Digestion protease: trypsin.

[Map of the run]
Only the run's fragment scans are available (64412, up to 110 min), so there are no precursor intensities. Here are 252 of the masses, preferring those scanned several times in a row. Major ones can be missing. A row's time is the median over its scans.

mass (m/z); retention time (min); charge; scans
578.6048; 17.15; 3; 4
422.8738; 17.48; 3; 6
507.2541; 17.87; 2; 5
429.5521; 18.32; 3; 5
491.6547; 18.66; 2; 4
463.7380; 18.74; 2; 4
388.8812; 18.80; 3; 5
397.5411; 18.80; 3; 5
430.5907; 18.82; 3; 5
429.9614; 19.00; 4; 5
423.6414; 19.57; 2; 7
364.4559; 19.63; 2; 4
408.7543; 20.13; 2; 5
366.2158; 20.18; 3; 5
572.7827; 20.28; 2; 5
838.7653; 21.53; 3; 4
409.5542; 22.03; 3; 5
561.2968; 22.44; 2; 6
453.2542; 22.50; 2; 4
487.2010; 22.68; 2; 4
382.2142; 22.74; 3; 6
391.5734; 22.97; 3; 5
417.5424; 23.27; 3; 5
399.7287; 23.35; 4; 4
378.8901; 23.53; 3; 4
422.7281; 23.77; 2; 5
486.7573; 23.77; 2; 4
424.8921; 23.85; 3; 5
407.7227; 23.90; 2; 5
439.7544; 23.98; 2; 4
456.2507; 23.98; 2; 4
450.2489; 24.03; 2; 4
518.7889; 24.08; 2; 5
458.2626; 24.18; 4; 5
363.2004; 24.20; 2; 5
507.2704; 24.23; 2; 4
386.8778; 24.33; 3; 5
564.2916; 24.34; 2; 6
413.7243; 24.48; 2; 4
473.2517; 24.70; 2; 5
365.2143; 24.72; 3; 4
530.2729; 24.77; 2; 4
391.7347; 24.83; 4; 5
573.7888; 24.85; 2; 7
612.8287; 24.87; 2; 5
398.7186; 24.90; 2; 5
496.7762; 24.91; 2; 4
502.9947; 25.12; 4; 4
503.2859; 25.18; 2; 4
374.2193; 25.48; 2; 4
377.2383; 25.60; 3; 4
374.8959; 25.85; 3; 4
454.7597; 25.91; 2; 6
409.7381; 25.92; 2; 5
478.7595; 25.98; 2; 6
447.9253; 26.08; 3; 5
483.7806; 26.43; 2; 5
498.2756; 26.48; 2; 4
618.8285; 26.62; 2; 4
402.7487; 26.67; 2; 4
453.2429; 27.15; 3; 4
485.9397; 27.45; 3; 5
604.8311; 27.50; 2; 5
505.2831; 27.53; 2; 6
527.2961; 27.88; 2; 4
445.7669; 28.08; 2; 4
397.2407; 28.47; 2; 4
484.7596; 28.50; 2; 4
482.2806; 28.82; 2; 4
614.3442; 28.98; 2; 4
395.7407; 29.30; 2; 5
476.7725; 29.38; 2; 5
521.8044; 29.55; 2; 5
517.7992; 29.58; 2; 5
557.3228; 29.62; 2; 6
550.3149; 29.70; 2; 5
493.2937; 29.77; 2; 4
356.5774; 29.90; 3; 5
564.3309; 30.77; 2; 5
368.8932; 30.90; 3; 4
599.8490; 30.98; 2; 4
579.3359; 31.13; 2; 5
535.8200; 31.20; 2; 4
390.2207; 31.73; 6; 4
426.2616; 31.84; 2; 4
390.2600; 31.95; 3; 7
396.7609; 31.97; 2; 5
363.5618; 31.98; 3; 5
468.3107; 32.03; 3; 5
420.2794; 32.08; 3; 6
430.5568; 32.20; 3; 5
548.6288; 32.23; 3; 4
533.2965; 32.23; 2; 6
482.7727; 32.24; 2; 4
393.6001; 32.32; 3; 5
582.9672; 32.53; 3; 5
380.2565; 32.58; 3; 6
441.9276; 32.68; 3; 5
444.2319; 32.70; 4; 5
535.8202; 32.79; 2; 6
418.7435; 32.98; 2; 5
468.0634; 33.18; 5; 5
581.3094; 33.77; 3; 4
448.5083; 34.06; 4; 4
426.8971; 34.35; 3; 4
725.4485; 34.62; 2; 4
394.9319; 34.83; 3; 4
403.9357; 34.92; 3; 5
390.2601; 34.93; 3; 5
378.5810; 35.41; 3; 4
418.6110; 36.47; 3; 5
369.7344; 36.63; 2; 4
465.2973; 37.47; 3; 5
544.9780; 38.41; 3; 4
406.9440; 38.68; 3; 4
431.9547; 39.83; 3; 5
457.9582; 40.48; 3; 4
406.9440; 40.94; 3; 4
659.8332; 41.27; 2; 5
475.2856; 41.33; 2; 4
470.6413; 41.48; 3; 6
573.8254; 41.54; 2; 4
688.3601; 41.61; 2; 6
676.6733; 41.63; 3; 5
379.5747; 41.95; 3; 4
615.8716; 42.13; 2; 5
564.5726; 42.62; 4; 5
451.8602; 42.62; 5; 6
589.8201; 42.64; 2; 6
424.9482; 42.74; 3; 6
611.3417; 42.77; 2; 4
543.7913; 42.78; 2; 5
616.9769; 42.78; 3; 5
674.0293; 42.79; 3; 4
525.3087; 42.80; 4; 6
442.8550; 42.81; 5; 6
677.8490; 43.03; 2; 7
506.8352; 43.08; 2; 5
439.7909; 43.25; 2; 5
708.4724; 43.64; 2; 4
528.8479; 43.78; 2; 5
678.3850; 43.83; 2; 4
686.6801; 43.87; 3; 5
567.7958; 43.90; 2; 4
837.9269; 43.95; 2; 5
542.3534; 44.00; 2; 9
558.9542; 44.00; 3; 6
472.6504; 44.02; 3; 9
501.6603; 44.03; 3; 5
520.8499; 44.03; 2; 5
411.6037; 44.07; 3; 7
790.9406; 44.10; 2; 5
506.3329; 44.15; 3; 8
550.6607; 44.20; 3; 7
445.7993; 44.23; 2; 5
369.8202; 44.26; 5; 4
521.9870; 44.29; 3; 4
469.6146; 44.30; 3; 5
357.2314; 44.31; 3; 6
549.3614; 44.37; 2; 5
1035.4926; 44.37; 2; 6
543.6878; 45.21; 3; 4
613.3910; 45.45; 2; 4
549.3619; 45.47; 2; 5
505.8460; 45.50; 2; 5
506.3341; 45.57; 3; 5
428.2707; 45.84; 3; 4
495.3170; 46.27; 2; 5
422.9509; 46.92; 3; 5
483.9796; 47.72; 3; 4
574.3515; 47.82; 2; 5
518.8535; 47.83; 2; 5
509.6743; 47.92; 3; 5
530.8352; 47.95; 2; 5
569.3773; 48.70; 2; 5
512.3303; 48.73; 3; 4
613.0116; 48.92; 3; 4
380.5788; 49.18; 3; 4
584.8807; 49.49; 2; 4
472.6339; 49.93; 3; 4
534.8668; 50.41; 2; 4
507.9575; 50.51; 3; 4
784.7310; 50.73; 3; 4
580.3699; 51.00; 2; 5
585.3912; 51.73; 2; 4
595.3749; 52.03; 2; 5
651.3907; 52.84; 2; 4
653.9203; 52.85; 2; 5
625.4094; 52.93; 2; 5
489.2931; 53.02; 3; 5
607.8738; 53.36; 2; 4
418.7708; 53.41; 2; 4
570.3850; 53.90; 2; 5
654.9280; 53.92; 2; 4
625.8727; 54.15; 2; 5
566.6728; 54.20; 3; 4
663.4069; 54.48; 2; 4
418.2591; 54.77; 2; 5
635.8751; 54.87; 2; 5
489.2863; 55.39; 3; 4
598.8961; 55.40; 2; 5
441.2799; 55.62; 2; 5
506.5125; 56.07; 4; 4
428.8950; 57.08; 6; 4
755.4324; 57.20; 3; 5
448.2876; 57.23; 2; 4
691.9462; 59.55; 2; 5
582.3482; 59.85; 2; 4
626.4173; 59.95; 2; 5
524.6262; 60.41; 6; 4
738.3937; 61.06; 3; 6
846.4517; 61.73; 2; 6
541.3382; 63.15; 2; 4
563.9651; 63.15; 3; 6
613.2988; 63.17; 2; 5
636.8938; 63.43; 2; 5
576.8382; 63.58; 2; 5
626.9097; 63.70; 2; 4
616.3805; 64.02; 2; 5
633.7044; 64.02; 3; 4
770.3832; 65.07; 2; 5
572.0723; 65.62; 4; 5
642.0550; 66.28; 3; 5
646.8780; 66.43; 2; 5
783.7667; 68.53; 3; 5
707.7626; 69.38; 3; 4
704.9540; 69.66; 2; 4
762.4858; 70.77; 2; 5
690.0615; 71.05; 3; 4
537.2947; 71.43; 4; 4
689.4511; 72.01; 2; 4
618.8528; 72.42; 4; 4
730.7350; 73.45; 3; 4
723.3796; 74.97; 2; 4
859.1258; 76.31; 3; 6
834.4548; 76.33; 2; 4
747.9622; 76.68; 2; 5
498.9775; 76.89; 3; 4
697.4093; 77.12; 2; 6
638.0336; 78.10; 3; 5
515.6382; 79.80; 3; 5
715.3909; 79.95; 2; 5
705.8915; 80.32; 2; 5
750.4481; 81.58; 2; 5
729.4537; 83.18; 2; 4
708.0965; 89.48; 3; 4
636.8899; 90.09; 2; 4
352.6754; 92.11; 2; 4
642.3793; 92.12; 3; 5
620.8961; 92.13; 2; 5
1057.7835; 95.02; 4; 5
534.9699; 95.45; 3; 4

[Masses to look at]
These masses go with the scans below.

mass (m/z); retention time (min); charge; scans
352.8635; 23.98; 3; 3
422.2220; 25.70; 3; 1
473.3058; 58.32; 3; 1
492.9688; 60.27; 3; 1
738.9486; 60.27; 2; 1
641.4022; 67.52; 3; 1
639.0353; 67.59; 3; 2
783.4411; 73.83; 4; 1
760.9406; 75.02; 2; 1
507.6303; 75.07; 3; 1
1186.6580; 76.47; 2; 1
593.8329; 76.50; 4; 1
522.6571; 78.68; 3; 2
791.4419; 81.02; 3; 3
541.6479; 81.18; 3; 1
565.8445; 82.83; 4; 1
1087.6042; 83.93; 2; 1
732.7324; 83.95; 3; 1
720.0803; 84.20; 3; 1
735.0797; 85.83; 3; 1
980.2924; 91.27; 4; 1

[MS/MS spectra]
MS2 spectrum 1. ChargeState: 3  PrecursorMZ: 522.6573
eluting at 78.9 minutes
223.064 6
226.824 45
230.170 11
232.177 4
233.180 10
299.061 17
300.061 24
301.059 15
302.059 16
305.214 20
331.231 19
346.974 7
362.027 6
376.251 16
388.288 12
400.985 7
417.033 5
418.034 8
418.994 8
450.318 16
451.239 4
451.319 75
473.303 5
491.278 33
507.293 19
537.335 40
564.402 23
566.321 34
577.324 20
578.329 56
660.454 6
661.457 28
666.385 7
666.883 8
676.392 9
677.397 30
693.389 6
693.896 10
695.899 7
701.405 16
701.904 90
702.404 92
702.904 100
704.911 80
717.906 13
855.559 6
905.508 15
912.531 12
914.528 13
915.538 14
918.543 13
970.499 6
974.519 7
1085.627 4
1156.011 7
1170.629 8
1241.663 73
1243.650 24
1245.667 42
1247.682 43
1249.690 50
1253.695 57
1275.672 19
Peak annotations: 305.21 -> intact tag; 331.23 -> y3²⁺; 376.25 -> b1; 451.32 -> y1; 507.29 -> b2; 564.40 -> y2; 578.33 -> b3; 661.46 -> y3; 677.40 -> b4; 905.51 -> b6
Interpretation: [+304.2071]-AMAVLDPIK[+304.2071] (confidence 0.99)

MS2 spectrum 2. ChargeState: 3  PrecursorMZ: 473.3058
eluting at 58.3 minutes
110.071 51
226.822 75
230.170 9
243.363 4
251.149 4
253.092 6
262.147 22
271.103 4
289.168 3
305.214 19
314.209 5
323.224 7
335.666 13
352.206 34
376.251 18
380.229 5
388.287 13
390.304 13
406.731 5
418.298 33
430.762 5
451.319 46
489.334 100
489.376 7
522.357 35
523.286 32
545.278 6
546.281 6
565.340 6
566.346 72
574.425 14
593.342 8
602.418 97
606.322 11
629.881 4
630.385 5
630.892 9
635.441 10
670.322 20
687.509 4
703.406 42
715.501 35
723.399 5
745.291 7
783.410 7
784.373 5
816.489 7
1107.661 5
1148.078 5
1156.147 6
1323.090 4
Peak annotations: 110.07 -> H immonium; 251.15 -> int IH; 253.09 -> int HD; 305.21 -> intact tag; 352.21 -> y3²⁺; 390.30 -> a1; 418.30 -> b1; 451.32 -> y1; 489.33 -> b2; 566.35 -> y2; 574.43 -> a3; 602.42 -> b3; 687.51 -> a4; 703.41 -> y3; 715.50 -> b4; 816.49 -> y4
Interpretation: [+304.2071]-IAIIHDK[+304.2071] (confidence 0.99)

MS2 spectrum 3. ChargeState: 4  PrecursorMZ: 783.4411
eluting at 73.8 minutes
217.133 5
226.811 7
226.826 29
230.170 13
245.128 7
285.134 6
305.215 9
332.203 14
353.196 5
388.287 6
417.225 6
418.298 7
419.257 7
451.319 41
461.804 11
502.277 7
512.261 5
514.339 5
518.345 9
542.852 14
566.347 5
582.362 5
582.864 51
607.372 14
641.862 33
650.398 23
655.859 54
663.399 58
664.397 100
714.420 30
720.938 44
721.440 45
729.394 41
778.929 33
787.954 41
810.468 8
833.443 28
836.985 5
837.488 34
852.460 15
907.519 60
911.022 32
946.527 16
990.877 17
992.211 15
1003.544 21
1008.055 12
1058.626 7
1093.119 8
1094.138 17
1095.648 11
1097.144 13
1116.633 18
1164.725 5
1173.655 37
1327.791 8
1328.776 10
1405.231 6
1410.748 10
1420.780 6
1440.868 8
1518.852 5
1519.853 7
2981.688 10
Peak annotations: 285.13 -> int HF; 305.22 -> intact tag; 419.26 -> b1; 451.32 -> y1; 514.34 -> y4²⁺; 542.85 -> y5²⁺; 607.37 -> y6²⁺; 655.86 -> b11²⁺; 714.42 -> y8²⁺; 729.39 -> b12²⁺; 778.93 -> b13²⁺; 787.95 -> y9²⁺; 833.44 -> b6; 837.49 -> y10²⁺; 852.46 -> b14²⁺; 911.02 -> y11²⁺; 946.53 -> b7; 1003.54 -> b8; 1008.06 -> y13²⁺; 1093.12 -> y15²⁺; 1116.63 -> b9; 1173.66 -> b10; 1328.78 -> y7
Interpretation: [+304.2071]-NTQGAGIGLGHFVFVDEGGSK[+304.2071]K[+304.2071] (confidence 0.99)
Likely also present: [+304.2071]-K[+304.2071]GQIEYIPFPDK[+304.2071], charge 3, m/z 783.13; its peaks: 566.35 -> y2; 663.40 -> y3; 810.47 -> y4; 907.52 -> y5; 1164.73 -> b5; 1327.79 -> b6; 1440.87 -> b7

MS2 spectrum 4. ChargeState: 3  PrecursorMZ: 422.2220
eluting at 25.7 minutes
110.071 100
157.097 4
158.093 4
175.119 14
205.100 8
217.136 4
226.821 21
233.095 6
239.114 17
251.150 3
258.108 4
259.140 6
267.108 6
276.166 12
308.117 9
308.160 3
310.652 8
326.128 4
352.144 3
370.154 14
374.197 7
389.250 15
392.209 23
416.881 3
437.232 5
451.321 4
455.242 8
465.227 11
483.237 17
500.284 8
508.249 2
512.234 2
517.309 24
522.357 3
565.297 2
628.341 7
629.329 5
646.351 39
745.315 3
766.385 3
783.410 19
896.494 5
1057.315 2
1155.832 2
Peak annotations: nothing assigned
Interpretation: not identified

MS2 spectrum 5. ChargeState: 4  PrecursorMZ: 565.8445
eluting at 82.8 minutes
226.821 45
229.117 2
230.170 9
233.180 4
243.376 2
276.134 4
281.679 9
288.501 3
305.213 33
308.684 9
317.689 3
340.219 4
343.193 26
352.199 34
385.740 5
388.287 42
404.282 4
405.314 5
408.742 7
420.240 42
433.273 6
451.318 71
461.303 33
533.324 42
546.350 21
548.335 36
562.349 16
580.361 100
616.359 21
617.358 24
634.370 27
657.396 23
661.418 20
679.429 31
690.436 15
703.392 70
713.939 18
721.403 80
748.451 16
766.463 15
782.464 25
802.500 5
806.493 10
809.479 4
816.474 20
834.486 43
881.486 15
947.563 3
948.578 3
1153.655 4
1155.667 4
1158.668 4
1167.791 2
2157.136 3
Peak annotations: 229.12 -> int VE; 281.68 -> y2-H2O²⁺; 305.21 -> intact tag; 340.22 -> y3²⁺; 420.24 -> b1; 451.32 -> y1; 533.32 -> b2; 548.34 -> int K[+304.2071]D; 562.35 -> y2-H2O; 580.36 -> y2; 616.36 -> b3-H2O; 634.37 -> b3; 657.40 -> y6²⁺; 661.42 -> y3-H2O; 679.43 -> y3; 690.44 -> b7²⁺; 703.39 -> b4-H2O; 713.94 -> y7²⁺; 721.40 -> b4; 748.45 -> y4-H2O; 766.46 -> y4; 782.46 -> b9-H2O²⁺; 806.49 -> a5; 816.47 -> b5-H2O; 834.49 -> b5; 881.49 -> y5; 947.56 -> b6
Interpretation: [+304.2071]-DITSLIK[+304.2071]DSVEK[+304.2071] (confidence 0.99)

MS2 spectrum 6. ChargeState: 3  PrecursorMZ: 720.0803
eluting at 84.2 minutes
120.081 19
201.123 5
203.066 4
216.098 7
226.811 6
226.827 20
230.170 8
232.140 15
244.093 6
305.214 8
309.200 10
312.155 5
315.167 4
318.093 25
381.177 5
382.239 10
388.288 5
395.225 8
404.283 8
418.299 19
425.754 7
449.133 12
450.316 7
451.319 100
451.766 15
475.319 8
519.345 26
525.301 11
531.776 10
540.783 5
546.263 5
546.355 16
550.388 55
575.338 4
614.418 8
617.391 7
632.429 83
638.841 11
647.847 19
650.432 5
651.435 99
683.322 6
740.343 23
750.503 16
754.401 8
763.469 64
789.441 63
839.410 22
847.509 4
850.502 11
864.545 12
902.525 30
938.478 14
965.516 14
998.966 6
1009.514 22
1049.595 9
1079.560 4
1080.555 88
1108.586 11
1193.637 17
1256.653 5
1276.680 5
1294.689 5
Peak annotations: 201.12 -> int VT; 203.07 -> int SD; 216.10 -> int TN; 305.21 -> intact tag; 315.17 -> int TNV; 318.09 -> int SDD; 418.30 -> b1; 449.13 -> int MSDD; 451.32 -> y1; 519.35 -> b2; 550.39 -> y2; 614.42 -> b3-H2O; 632.43 -> b3; 651.44 -> y3; 750.50 -> y4; 763.47 -> b4; 850.50 -> b5; 864.55 -> y5; 1080.56 -> b7; 1193.64 -> b8; 1276.68 -> b9-H2O; 1294.69 -> b9
Interpretation: [+304.2071]-LTLMSDDLTNVTVK[+304.2071] (confidence 0.99)
Likely also present: [+304.2071]-VAAAGDLFVAVVGHQADGR, charge 3, m/z 719.73; its peaks: 232.14 -> y2; 475.32 -> b2; 546.26 -> y5; 546.36 -> b3; 617.39 -> b4; 683.32 -> y6; 740.34 -> y7; 789.44 -> b6; 839.41 -> y8; 902.53 -> b7; 938.48 -> y9; 1009.51 -> y10; 1049.60 -> b8; 1108.59 -> y11

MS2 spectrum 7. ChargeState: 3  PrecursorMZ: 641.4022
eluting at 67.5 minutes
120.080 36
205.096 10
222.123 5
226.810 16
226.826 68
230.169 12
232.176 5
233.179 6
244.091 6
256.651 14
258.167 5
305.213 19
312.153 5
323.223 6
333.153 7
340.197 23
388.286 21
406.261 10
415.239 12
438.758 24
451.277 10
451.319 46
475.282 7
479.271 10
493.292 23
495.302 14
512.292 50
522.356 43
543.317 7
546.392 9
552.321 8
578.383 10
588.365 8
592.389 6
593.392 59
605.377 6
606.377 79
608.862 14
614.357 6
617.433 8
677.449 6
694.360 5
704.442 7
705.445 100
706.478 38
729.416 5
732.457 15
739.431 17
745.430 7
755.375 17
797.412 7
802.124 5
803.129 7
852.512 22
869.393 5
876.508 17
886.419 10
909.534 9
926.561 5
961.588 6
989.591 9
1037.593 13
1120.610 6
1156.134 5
Peak annotations: 305.21 -> intact tag; 438.76 -> b6²⁺; 451.32 -> y1; 495.30 -> b7²⁺; 522.36 -> y2; 543.32 -> b8-H2O²⁺; 546.39 -> b2; 552.32 -> b8²⁺; 593.39 -> y3; 608.86 -> b9²⁺; 617.43 -> b3; 706.48 -> y4; 732.46 -> b4; 876.51 -> b6; 989.59 -> b7
Interpretation: K[+304.2071]LADSGLNIIAAK[+304.2071] (confidence 0.90); else [+304.2071]-KLADSGLNIIAAK[+304.2071] (confidence 0.10)
Localization is not certain.

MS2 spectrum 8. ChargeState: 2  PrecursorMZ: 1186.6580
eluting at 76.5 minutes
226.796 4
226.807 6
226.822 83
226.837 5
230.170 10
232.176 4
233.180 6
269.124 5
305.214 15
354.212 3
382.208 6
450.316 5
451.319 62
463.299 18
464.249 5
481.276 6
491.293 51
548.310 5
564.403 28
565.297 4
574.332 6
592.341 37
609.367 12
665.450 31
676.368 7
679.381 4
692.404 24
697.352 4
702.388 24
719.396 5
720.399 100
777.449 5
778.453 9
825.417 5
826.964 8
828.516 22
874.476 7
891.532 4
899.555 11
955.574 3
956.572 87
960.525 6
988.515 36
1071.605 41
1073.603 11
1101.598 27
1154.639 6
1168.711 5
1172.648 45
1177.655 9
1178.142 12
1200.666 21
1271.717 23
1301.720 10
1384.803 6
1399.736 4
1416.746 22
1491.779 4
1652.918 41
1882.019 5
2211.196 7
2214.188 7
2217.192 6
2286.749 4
Peak annotations: 269.12 -> int PGN; 305.21 -> intact tag; 382.21 -> int PGNI; 451.32 -> y1; 463.30 -> a1; 481.28 -> int PGNIV; 491.29 -> b1; 564.40 -> y2; 574.33 -> b2-H2O; 592.34 -> b2; 665.45 -> y3; 692.40 -> a3; 702.39 -> b3-H2O; 720.40 -> b3; 826.96 -> y13²⁺; 828.52 -> y4; 874.48 -> b5; 899.56 -> y5; 956.57 -> y6; 960.53 -> a6; 988.52 -> b6; 1071.61 -> y7; 1073.60 -> a7; 1101.60 -> b7; 1154.64 -> y8-H2O; 1172.65 -> y8; 1177.66 -> precursor-H2O²⁺; 1178.14 -> precursor-NH3²⁺; 1200.67 -> b8; 1271.72 -> y9; 1301.72 -> b9; 1384.80 -> y10; 1416.75 -> b10; 1652.92 -> y13; 1882.02 -> y15
Interpretation: [+304.2071]-WTQPGNIVTN[+0.9840]GAYTLK[+304.2071] (confidence 0.99)

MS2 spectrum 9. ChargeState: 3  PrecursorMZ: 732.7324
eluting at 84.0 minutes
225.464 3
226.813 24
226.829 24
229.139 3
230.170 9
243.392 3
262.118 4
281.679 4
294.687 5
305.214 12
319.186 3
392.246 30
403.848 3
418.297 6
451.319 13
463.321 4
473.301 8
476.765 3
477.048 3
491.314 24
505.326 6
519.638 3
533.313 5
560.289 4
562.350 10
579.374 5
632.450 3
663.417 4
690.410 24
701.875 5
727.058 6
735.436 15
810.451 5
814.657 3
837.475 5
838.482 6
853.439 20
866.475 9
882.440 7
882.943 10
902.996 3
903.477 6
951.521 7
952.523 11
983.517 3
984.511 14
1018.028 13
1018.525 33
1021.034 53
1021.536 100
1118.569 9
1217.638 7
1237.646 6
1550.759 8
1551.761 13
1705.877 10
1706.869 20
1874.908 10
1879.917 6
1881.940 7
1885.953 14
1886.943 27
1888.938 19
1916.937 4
Peak annotations: 281.68 -> y2-NH3²⁺; 305.21 -> intact tag; 392.25 -> b1; 451.32 -> y1; 463.32 -> a2; 473.30 -> b2-H2O; 491.31 -> b2; 562.35 -> y2-NH3; 579.37 -> y2; 690.41 -> y3-H2O; 727.06 -> precursor-NH3³⁺; 735.44 -> b4; 838.48 -> a5; 853.44 -> y12²⁺; 866.48 -> b5; 1118.57 -> y7; 1217.64 -> y8; 1705.88 -> y12
Interpretation: [+304.2071]-SVPFMLVTAESEQK[+304.2071], carrying a sodium ion in place of a proton (+21.982 Da) at an undetermined site (confidence 0.90)

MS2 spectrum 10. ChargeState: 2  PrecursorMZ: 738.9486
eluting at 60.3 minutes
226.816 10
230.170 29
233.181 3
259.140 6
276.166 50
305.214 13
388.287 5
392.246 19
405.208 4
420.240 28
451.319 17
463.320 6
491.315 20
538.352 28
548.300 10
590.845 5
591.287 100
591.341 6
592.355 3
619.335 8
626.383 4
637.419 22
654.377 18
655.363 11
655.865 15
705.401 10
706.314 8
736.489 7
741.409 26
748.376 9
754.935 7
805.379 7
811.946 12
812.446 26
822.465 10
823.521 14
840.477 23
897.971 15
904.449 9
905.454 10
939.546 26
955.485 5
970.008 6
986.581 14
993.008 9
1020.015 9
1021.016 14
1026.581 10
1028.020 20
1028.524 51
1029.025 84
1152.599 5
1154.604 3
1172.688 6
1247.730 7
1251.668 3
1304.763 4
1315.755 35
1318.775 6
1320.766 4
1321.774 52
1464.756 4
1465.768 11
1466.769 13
Peak annotations: 305.21 -> intact tag; 392.25 -> b1; 451.32 -> y1; 463.32 -> a2; 491.32 -> b2; 538.35 -> y2; 626.38 -> a3; 637.42 -> y3; 654.38 -> b3; 736.49 -> y4; 741.41 -> b4; 822.47 -> b5-H2O; 823.52 -> y5; 840.48 -> b5; 939.55 -> b6; 986.58 -> y6; 1026.58 -> b7
Interpretation: [+304.2071]-SVYSVVSK[+304.2071] (confidence 0.99)
Likely also present: [+304.2071]-DQAEK[+304.2071]EVVDWETR, charge 3, m/z 738.39; its peaks: 276.17 -> y2; 405.21 -> y3; 548.30 -> b2; 591.29 -> y4; 619.34 -> b3; 706.31 -> y5; 748.38 -> b4; 805.38 -> y6; 904.45 -> y7

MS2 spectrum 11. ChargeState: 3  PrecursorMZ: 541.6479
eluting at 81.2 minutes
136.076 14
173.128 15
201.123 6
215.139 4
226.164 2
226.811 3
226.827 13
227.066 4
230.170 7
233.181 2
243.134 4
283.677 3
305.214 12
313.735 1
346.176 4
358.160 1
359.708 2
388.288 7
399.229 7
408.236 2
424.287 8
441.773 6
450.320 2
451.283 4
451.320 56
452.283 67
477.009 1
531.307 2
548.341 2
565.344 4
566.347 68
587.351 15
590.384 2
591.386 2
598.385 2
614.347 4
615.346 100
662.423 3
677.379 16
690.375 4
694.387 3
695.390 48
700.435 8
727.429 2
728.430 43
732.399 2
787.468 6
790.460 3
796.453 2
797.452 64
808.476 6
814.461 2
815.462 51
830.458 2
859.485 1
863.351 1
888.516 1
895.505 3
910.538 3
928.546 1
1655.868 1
Peak annotations: 136.08 -> Y immonium; 173.13 -> int LS-CO; 201.12 -> int LS; 215.14 -> int LE-CO; 226.16 -> y1²⁺; 243.13 -> int LE; 283.68 -> y2²⁺; 305.21 -> intact tag; 358.16 -> int LED; 424.29 -> a1; 451.32 -> y1; 452.28 -> b1; 548.34 -> y2-H2O; 566.35 -> y2; 587.35 -> a2; 615.35 -> b2; 677.38 -> y3-H2O; 695.39 -> y3; 700.44 -> a3; 728.43 -> b3; 787.47 -> a4; 790.46 -> y4-H2O; 797.45 -> b4-H2O; 808.48 -> y4; 815.46 -> b4; 895.51 -> y5; 910.54 -> b5-H2O; 928.55 -> b5
Interpretation: [+304.2071]-FYLSLEDK[+304.2071] (confidence 0.99)

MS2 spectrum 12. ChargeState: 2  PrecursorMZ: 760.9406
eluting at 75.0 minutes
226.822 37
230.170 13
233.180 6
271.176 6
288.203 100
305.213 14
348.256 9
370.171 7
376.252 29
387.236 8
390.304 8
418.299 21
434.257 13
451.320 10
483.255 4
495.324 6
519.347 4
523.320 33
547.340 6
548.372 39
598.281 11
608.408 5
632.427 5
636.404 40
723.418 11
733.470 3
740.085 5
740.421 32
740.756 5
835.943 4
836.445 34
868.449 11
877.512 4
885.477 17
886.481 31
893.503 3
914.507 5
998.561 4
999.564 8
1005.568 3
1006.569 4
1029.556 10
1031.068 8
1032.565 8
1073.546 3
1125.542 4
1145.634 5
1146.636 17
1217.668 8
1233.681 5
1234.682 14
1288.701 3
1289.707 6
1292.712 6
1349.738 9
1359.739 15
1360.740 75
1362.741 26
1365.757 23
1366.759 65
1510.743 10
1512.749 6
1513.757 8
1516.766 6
Peak annotations: 271.18 -> y2-NH3; 288.20 -> y2; 305.21 -> intact tag; 348.26 -> a1; 370.17 -> int PGSQ; 376.25 -> b1; 483.26 -> int PGSQI; 495.32 -> a2; 523.32 -> b2; 598.28 -> int PGSQID; 608.41 -> a3; 636.40 -> b3; 868.45 -> y8-NH3; 877.51 -> b6; 885.48 -> y8; 998.56 -> y9; 1005.57 -> b7; 1006.57 -> b7 isotope; 1145.63 -> y10; 1233.68 -> b9
Interpretation: [+304.2071]-AFLPGSQIDLR (confidence 0.99)

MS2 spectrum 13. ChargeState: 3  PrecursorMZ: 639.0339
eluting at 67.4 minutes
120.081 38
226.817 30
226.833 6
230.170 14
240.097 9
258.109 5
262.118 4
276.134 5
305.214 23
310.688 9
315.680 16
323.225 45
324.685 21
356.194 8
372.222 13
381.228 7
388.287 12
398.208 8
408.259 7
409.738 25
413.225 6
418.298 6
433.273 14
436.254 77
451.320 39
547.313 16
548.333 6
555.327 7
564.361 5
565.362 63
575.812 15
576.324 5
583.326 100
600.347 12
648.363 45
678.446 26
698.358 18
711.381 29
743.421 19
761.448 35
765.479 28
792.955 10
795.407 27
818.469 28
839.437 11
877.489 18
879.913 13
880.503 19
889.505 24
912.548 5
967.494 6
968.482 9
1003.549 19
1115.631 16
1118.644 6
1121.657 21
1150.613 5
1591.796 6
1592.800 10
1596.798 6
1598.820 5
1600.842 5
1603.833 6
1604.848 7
Peak annotations: 120.08 -> F immonium; 305.21 -> intact tag; 356.19 -> int LGAN; 433.27 -> b1; 451.32 -> y1; 547.31 -> b2; 548.33 -> y2-NH3; 565.36 -> y2; 648.36 -> b3; 678.45 -> y3; 761.45 -> b4; 765.48 -> y4; 818.47 -> b5; 889.51 -> b6; 912.55 -> y5; 1003.55 -> b7; 1150.61 -> b8
Interpretation: [+304.2071]-QNTLGANFSLNK[+304.2071] (confidence 0.99)

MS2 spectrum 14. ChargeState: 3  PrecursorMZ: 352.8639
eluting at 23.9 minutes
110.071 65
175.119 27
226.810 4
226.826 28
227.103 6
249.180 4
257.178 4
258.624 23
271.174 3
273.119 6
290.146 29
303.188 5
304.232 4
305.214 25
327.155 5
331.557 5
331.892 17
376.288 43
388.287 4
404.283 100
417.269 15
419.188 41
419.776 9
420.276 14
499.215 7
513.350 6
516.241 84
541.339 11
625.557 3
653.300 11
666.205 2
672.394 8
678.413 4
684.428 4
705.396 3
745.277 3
Peak annotations: nothing assigned
Interpretation: unknown

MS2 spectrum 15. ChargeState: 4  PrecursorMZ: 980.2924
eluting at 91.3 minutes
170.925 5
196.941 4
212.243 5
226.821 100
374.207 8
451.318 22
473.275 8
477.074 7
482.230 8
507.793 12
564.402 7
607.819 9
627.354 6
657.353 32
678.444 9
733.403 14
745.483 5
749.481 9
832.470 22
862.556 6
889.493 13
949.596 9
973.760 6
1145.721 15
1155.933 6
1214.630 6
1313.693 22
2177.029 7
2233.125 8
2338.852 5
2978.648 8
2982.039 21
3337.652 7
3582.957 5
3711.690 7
Peak annotations: 374.21 -> int PYI; 451.32 -> y1; 473.28 -> int VPYI; 564.40 -> y2; 678.44 -> y3; 733.40 -> b4; 749.48 -> y4; 832.47 -> b5; 889.49 -> b6; 949.60 -> y6; 1145.72 -> y8; 1214.63 -> b9; 1313.69 -> b10
Interpretation: [+304.2071]-GIEEVGPNNVPYIVATITSNSAGGQPVSLANLK[+304.2071] (confidence 0.90)

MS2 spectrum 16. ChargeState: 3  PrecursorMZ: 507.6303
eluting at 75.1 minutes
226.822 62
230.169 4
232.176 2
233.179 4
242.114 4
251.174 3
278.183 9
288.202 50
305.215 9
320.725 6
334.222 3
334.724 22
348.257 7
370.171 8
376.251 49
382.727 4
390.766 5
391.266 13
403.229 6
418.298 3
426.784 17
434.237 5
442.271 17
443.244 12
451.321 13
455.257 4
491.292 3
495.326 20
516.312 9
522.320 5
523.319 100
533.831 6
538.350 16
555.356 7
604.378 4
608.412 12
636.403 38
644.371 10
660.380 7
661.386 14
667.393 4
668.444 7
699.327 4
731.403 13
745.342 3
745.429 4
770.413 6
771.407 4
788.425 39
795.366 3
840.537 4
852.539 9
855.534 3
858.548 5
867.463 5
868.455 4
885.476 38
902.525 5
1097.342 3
Same neutral mass as scan 12, in a different charge state and at about the same time. Recurring here: that scan's b1, b2, b3, y2 and y8.
Peak annotations: 242.11 -> int PGS; 288.20 -> y2; 305.22 -> intact tag; 348.26 -> a1; 370.17 -> int PGSQ; 376.25 -> b1; 403.23 -> y3; 434.24 -> y8-H2O²⁺; 443.24 -> y8²⁺; 495.33 -> a2; 516.31 -> y4; 523.32 -> b2; 608.41 -> a3; 636.40 -> b3; 644.37 -> y5; 731.40 -> y6; 770.41 -> y7-H2O; 788.43 -> y7; 867.46 -> y8-H2O; 868.46 -> y8-NH3; 885.48 -> y8
Interpretation: [+304.2071]-AFLPGSQIDLR (confidence 0.99)

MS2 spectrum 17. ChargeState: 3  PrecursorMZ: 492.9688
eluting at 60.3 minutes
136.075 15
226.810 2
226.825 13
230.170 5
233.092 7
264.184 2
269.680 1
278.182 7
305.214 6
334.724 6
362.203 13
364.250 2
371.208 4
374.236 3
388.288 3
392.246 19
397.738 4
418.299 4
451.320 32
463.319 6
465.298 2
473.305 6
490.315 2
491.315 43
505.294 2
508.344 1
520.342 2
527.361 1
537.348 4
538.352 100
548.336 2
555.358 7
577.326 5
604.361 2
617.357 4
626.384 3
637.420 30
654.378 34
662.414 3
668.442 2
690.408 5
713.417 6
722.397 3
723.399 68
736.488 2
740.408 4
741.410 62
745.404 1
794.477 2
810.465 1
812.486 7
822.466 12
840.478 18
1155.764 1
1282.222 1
Same neutral mass as scan 10, at another charge and at about the same time. Shared peaks include that scan's b2, b3, b4, b5, y1, y2, y3 and y4.
Peak annotations: 136.08 -> Y immonium; 269.68 -> y2²⁺; 305.21 -> intact tag; 364.25 -> a1; 392.25 -> b1; 451.32 -> y1; 463.32 -> a2; 473.31 -> b2-H2O; 491.32 -> b2; 520.34 -> y2-H2O; 538.35 -> y2; 626.38 -> a3; 637.42 -> y3; 654.38 -> b3; 713.42 -> a4; 723.40 -> b4-H2O; 736.49 -> y4; 741.41 -> b4; 812.49 -> a5; 822.47 -> b5-H2O; 840.48 -> b5
Interpretation: [+304.2071]-SVYSVVSK[+304.2071] (confidence 0.99)

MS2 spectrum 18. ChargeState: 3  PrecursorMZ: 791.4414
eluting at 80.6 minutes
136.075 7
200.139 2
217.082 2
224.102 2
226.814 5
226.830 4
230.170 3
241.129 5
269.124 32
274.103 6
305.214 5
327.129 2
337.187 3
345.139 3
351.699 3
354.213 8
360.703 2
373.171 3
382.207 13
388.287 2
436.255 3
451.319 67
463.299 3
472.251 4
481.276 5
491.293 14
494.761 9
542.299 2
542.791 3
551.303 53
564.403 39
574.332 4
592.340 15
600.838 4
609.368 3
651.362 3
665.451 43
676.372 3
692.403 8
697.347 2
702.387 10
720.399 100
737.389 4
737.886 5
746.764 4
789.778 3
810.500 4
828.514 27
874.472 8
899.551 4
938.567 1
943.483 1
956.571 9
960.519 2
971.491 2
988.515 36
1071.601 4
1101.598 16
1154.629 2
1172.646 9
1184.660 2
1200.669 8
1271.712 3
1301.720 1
Same neutral mass as scan 8, at another charge, but 4 min later. The peaks in common include scan 8's y2, y3, y4, y5, y6, y7, y8 and y9.
Peak annotations: 136.08 -> Y immonium; 217.08 -> int TN[+0.9840]; 269.12 -> int PGN; 274.10 -> int TN[+0.9840]G; 305.21 -> intact tag; 345.14 -> int TN[+0.9840]GA; 373.17 -> int VTN[+0.9840]G; 382.21 -> int PGNI; 451.32 -> y1; 463.30 -> a1; 481.28 -> int PGNIV; 491.29 -> b1; 564.40 -> y2; 574.33 -> b2-H2O; 592.34 -> b2; 665.45 -> y3; 692.40 -> a3; 702.39 -> b3-H2O; 720.40 -> b3; 810.50 -> y4-H2O; 828.51 -> y4; 874.47 -> b5; 899.55 -> y5; 938.57 -> y6-H2O; 956.57 -> y6; 960.52 -> a6; 971.49 -> b6-NH3; 988.52 -> b6; 1071.60 -> y7; 1101.60 -> b7; 1154.63 -> y8-H2O; 1172.65 -> y8; 1200.67 -> b8; 1271.71 -> y9; 1301.72 -> b9
Interpretation: [+304.2071]-WTQPGNIVTN[+0.9840]GAYTLK[+304.2071] (confidence 0.99)

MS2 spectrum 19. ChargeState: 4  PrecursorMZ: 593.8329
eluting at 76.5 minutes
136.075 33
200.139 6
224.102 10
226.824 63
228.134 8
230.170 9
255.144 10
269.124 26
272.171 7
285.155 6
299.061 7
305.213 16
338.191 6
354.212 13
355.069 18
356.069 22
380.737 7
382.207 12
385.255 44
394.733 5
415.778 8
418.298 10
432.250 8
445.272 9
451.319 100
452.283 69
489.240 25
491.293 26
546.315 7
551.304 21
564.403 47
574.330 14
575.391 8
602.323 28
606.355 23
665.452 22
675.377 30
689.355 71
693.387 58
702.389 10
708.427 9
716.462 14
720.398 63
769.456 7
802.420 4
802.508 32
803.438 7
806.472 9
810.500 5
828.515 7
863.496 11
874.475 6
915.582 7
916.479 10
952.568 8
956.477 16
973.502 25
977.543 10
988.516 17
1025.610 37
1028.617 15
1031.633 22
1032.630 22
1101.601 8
Same neutral mass as scan 18, at another charge, but 4 min earlier. The peaks in common include that scan's b3, b5, b6, b7, y1, y2, y3 and y4.
Peak annotations: 136.08 -> Y immonium; 269.12 -> int PGN; 285.16 -> int GNI; 305.21 -> intact tag; 382.21 -> int PGNI; 451.32 -> y1; 491.29 -> b1; 564.40 -> y2; 574.33 -> b2-H2O; 665.45 -> y3; 702.39 -> b3-H2O; 720.40 -> b3; 810.50 -> y4-H2O; 828.52 -> y4; 874.48 -> b5; 988.52 -> b6; 1101.60 -> b7
Interpretation: [+304.2071]-WTQPGNIVTN[+0.9840]GAYTLK[+304.2071] (confidence 0.90)

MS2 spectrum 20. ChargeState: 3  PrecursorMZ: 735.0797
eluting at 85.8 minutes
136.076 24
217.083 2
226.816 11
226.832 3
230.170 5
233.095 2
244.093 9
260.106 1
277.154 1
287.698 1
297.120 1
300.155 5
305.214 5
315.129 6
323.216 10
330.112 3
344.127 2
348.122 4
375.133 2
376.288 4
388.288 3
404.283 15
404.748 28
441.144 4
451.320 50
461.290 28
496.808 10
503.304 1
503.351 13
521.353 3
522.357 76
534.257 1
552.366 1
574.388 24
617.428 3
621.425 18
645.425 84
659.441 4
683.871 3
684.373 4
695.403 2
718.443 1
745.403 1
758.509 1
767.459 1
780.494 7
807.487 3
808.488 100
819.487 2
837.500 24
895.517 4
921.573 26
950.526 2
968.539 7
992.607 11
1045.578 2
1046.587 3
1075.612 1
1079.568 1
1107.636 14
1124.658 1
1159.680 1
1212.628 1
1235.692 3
Peak annotations: 136.08 -> Y immonium; 217.08 -> int TD; 233.10 -> int MT; 244.09 -> int DQ; 260.11 -> int QM; 277.15 -> int YL; 300.16 -> int LAD; 305.21 -> intact tag; 315.13 -> int ADQ; 330.11 -> int MTD-H2O; 348.12 -> int MTD; 375.13 -> int DQM; 376.29 -> a1; 404.28 -> b1; 451.32 -> y1; 503.35 -> b2; 522.36 -> y2; 574.39 -> b3; 617.43 -> a4; 621.43 -> y3; 645.43 -> b4; 718.44 -> y4-H2O; 780.49 -> a5; 808.49 -> b5; 819.49 -> y5-H2O; 837.50 -> y5; 921.57 -> b6; 950.53 -> y6-H2O; 968.54 -> y6; 992.61 -> b7; 1079.57 -> y7-NH3; 1107.64 -> b8; 1235.69 -> b9
Interpretation: [+304.2071]-VVAAYLADQMTDVAK[+304.2071] (confidence 0.99)

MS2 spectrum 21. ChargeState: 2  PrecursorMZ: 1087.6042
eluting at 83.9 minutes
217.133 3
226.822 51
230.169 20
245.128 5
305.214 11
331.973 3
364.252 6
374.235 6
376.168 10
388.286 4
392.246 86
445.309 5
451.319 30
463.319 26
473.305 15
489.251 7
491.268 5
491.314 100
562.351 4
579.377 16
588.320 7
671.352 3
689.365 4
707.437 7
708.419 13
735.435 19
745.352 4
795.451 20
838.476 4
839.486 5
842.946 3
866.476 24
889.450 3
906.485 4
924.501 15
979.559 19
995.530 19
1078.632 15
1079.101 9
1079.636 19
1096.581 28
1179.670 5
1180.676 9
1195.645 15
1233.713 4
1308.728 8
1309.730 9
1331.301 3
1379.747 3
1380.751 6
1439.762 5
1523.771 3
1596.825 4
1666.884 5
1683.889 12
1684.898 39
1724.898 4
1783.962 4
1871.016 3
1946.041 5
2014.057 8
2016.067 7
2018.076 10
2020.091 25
Relative to scan 9, this peptide measures about 21.98 Da lighter. Recurring here: scan 9's b1, b2, b4, b5, y1 and y2. Shifted by that mass: scan 9's y7 to 1096.58, y8 to 1195.65, y12 to 1683.89.
Peak annotations: 217.13 -> int PF-CO; 245.13 -> int PF; 305.21 -> intact tag; 364.25 -> a1; 376.17 -> int PFM; 392.25 -> b1; 451.32 -> y1; 463.32 -> a2; 473.31 -> b2-H2O; 489.25 -> int PFML; 491.27 -> int FMLV; 491.31 -> b2; 562.35 -> y2-NH3; 579.38 -> y2; 588.32 -> int PFMLV; 689.37 -> int PFMLVT; 707.44 -> a4; 708.42 -> y3; 735.44 -> b4; 795.45 -> y4; 838.48 -> a5; 866.48 -> b5; 906.49 -> y5-H2O; 924.50 -> y5; 979.56 -> b6; 995.53 -> y6; 1078.63 -> b7; 1079.64 -> b7 isotope; 1096.58 -> y7; 1179.67 -> b8; 1195.65 -> y8; 1308.73 -> y9; 1309.73 -> y9 isotope; 1379.75 -> b10; 1439.76 -> y10; 1683.89 -> y12
Interpretation: [+304.2071]-SVPFMLVTAESEQK[+304.2071] (confidence 0.99)

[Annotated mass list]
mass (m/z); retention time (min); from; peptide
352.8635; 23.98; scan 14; no label
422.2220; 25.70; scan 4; no label
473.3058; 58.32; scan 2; [+304.2071]-IAIIHDK[+304.2071]
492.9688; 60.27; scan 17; [+304.2071]-SVYSVVSK[+304.2071]
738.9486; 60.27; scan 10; [+304.2071]-SVYSVVSK[+304.2071]
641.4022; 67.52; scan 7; K[+304.2071]LADSGLNIIAAK[+304.2071] (site uncertain)
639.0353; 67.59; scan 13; [+304.2071]-QNTLGANFSLNK[+304.2071]
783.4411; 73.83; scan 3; [+304.2071]-NTQGAGIGLGHFVFVDEGGSK[+304.2071]K[+304.2071]
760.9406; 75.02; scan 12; [+304.2071]-AFLPGSQIDLR
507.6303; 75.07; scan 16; [+304.2071]-AFLPGSQIDLR
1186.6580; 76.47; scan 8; [+304.2071]-WTQPGNIVTN[+0.9840]GAYTLK[+304.2071]
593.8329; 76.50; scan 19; [+304.2071]-WTQPGNIVTN[+0.9840]GAYTLK[+304.2071]
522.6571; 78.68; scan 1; [+304.2071]-AMAVLDPIK[+304.2071]
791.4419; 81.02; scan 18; [+304.2071]-WTQPGNIVTN[+0.9840]GAYTLK[+304.2071]
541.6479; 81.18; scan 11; [+304.2071]-FYLSLEDK[+304.2071]
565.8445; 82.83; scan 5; [+304.2071]-DITSLIK[+304.2071]DSVEK[+304.2071]
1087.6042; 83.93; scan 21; [+304.2071]-SVPFMLVTAESEQK[+304.2071]
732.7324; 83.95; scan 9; [+304.2071]-SVPFMLVTAESEQK[+304.2071] and a sodium ion in place of a proton (+21.982 Da), position not fixed by the fragments
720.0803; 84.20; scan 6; [+304.2071]-LTLMSDDLTNVTVK[+304.2071]
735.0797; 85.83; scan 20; [+304.2071]-VVAAYLADQMTDVAK[+304.2071]
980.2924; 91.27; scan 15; [+304.2071]-GIEEVGPNNVPYIVATITSNSAGGQPVSLANLK[+304.2071]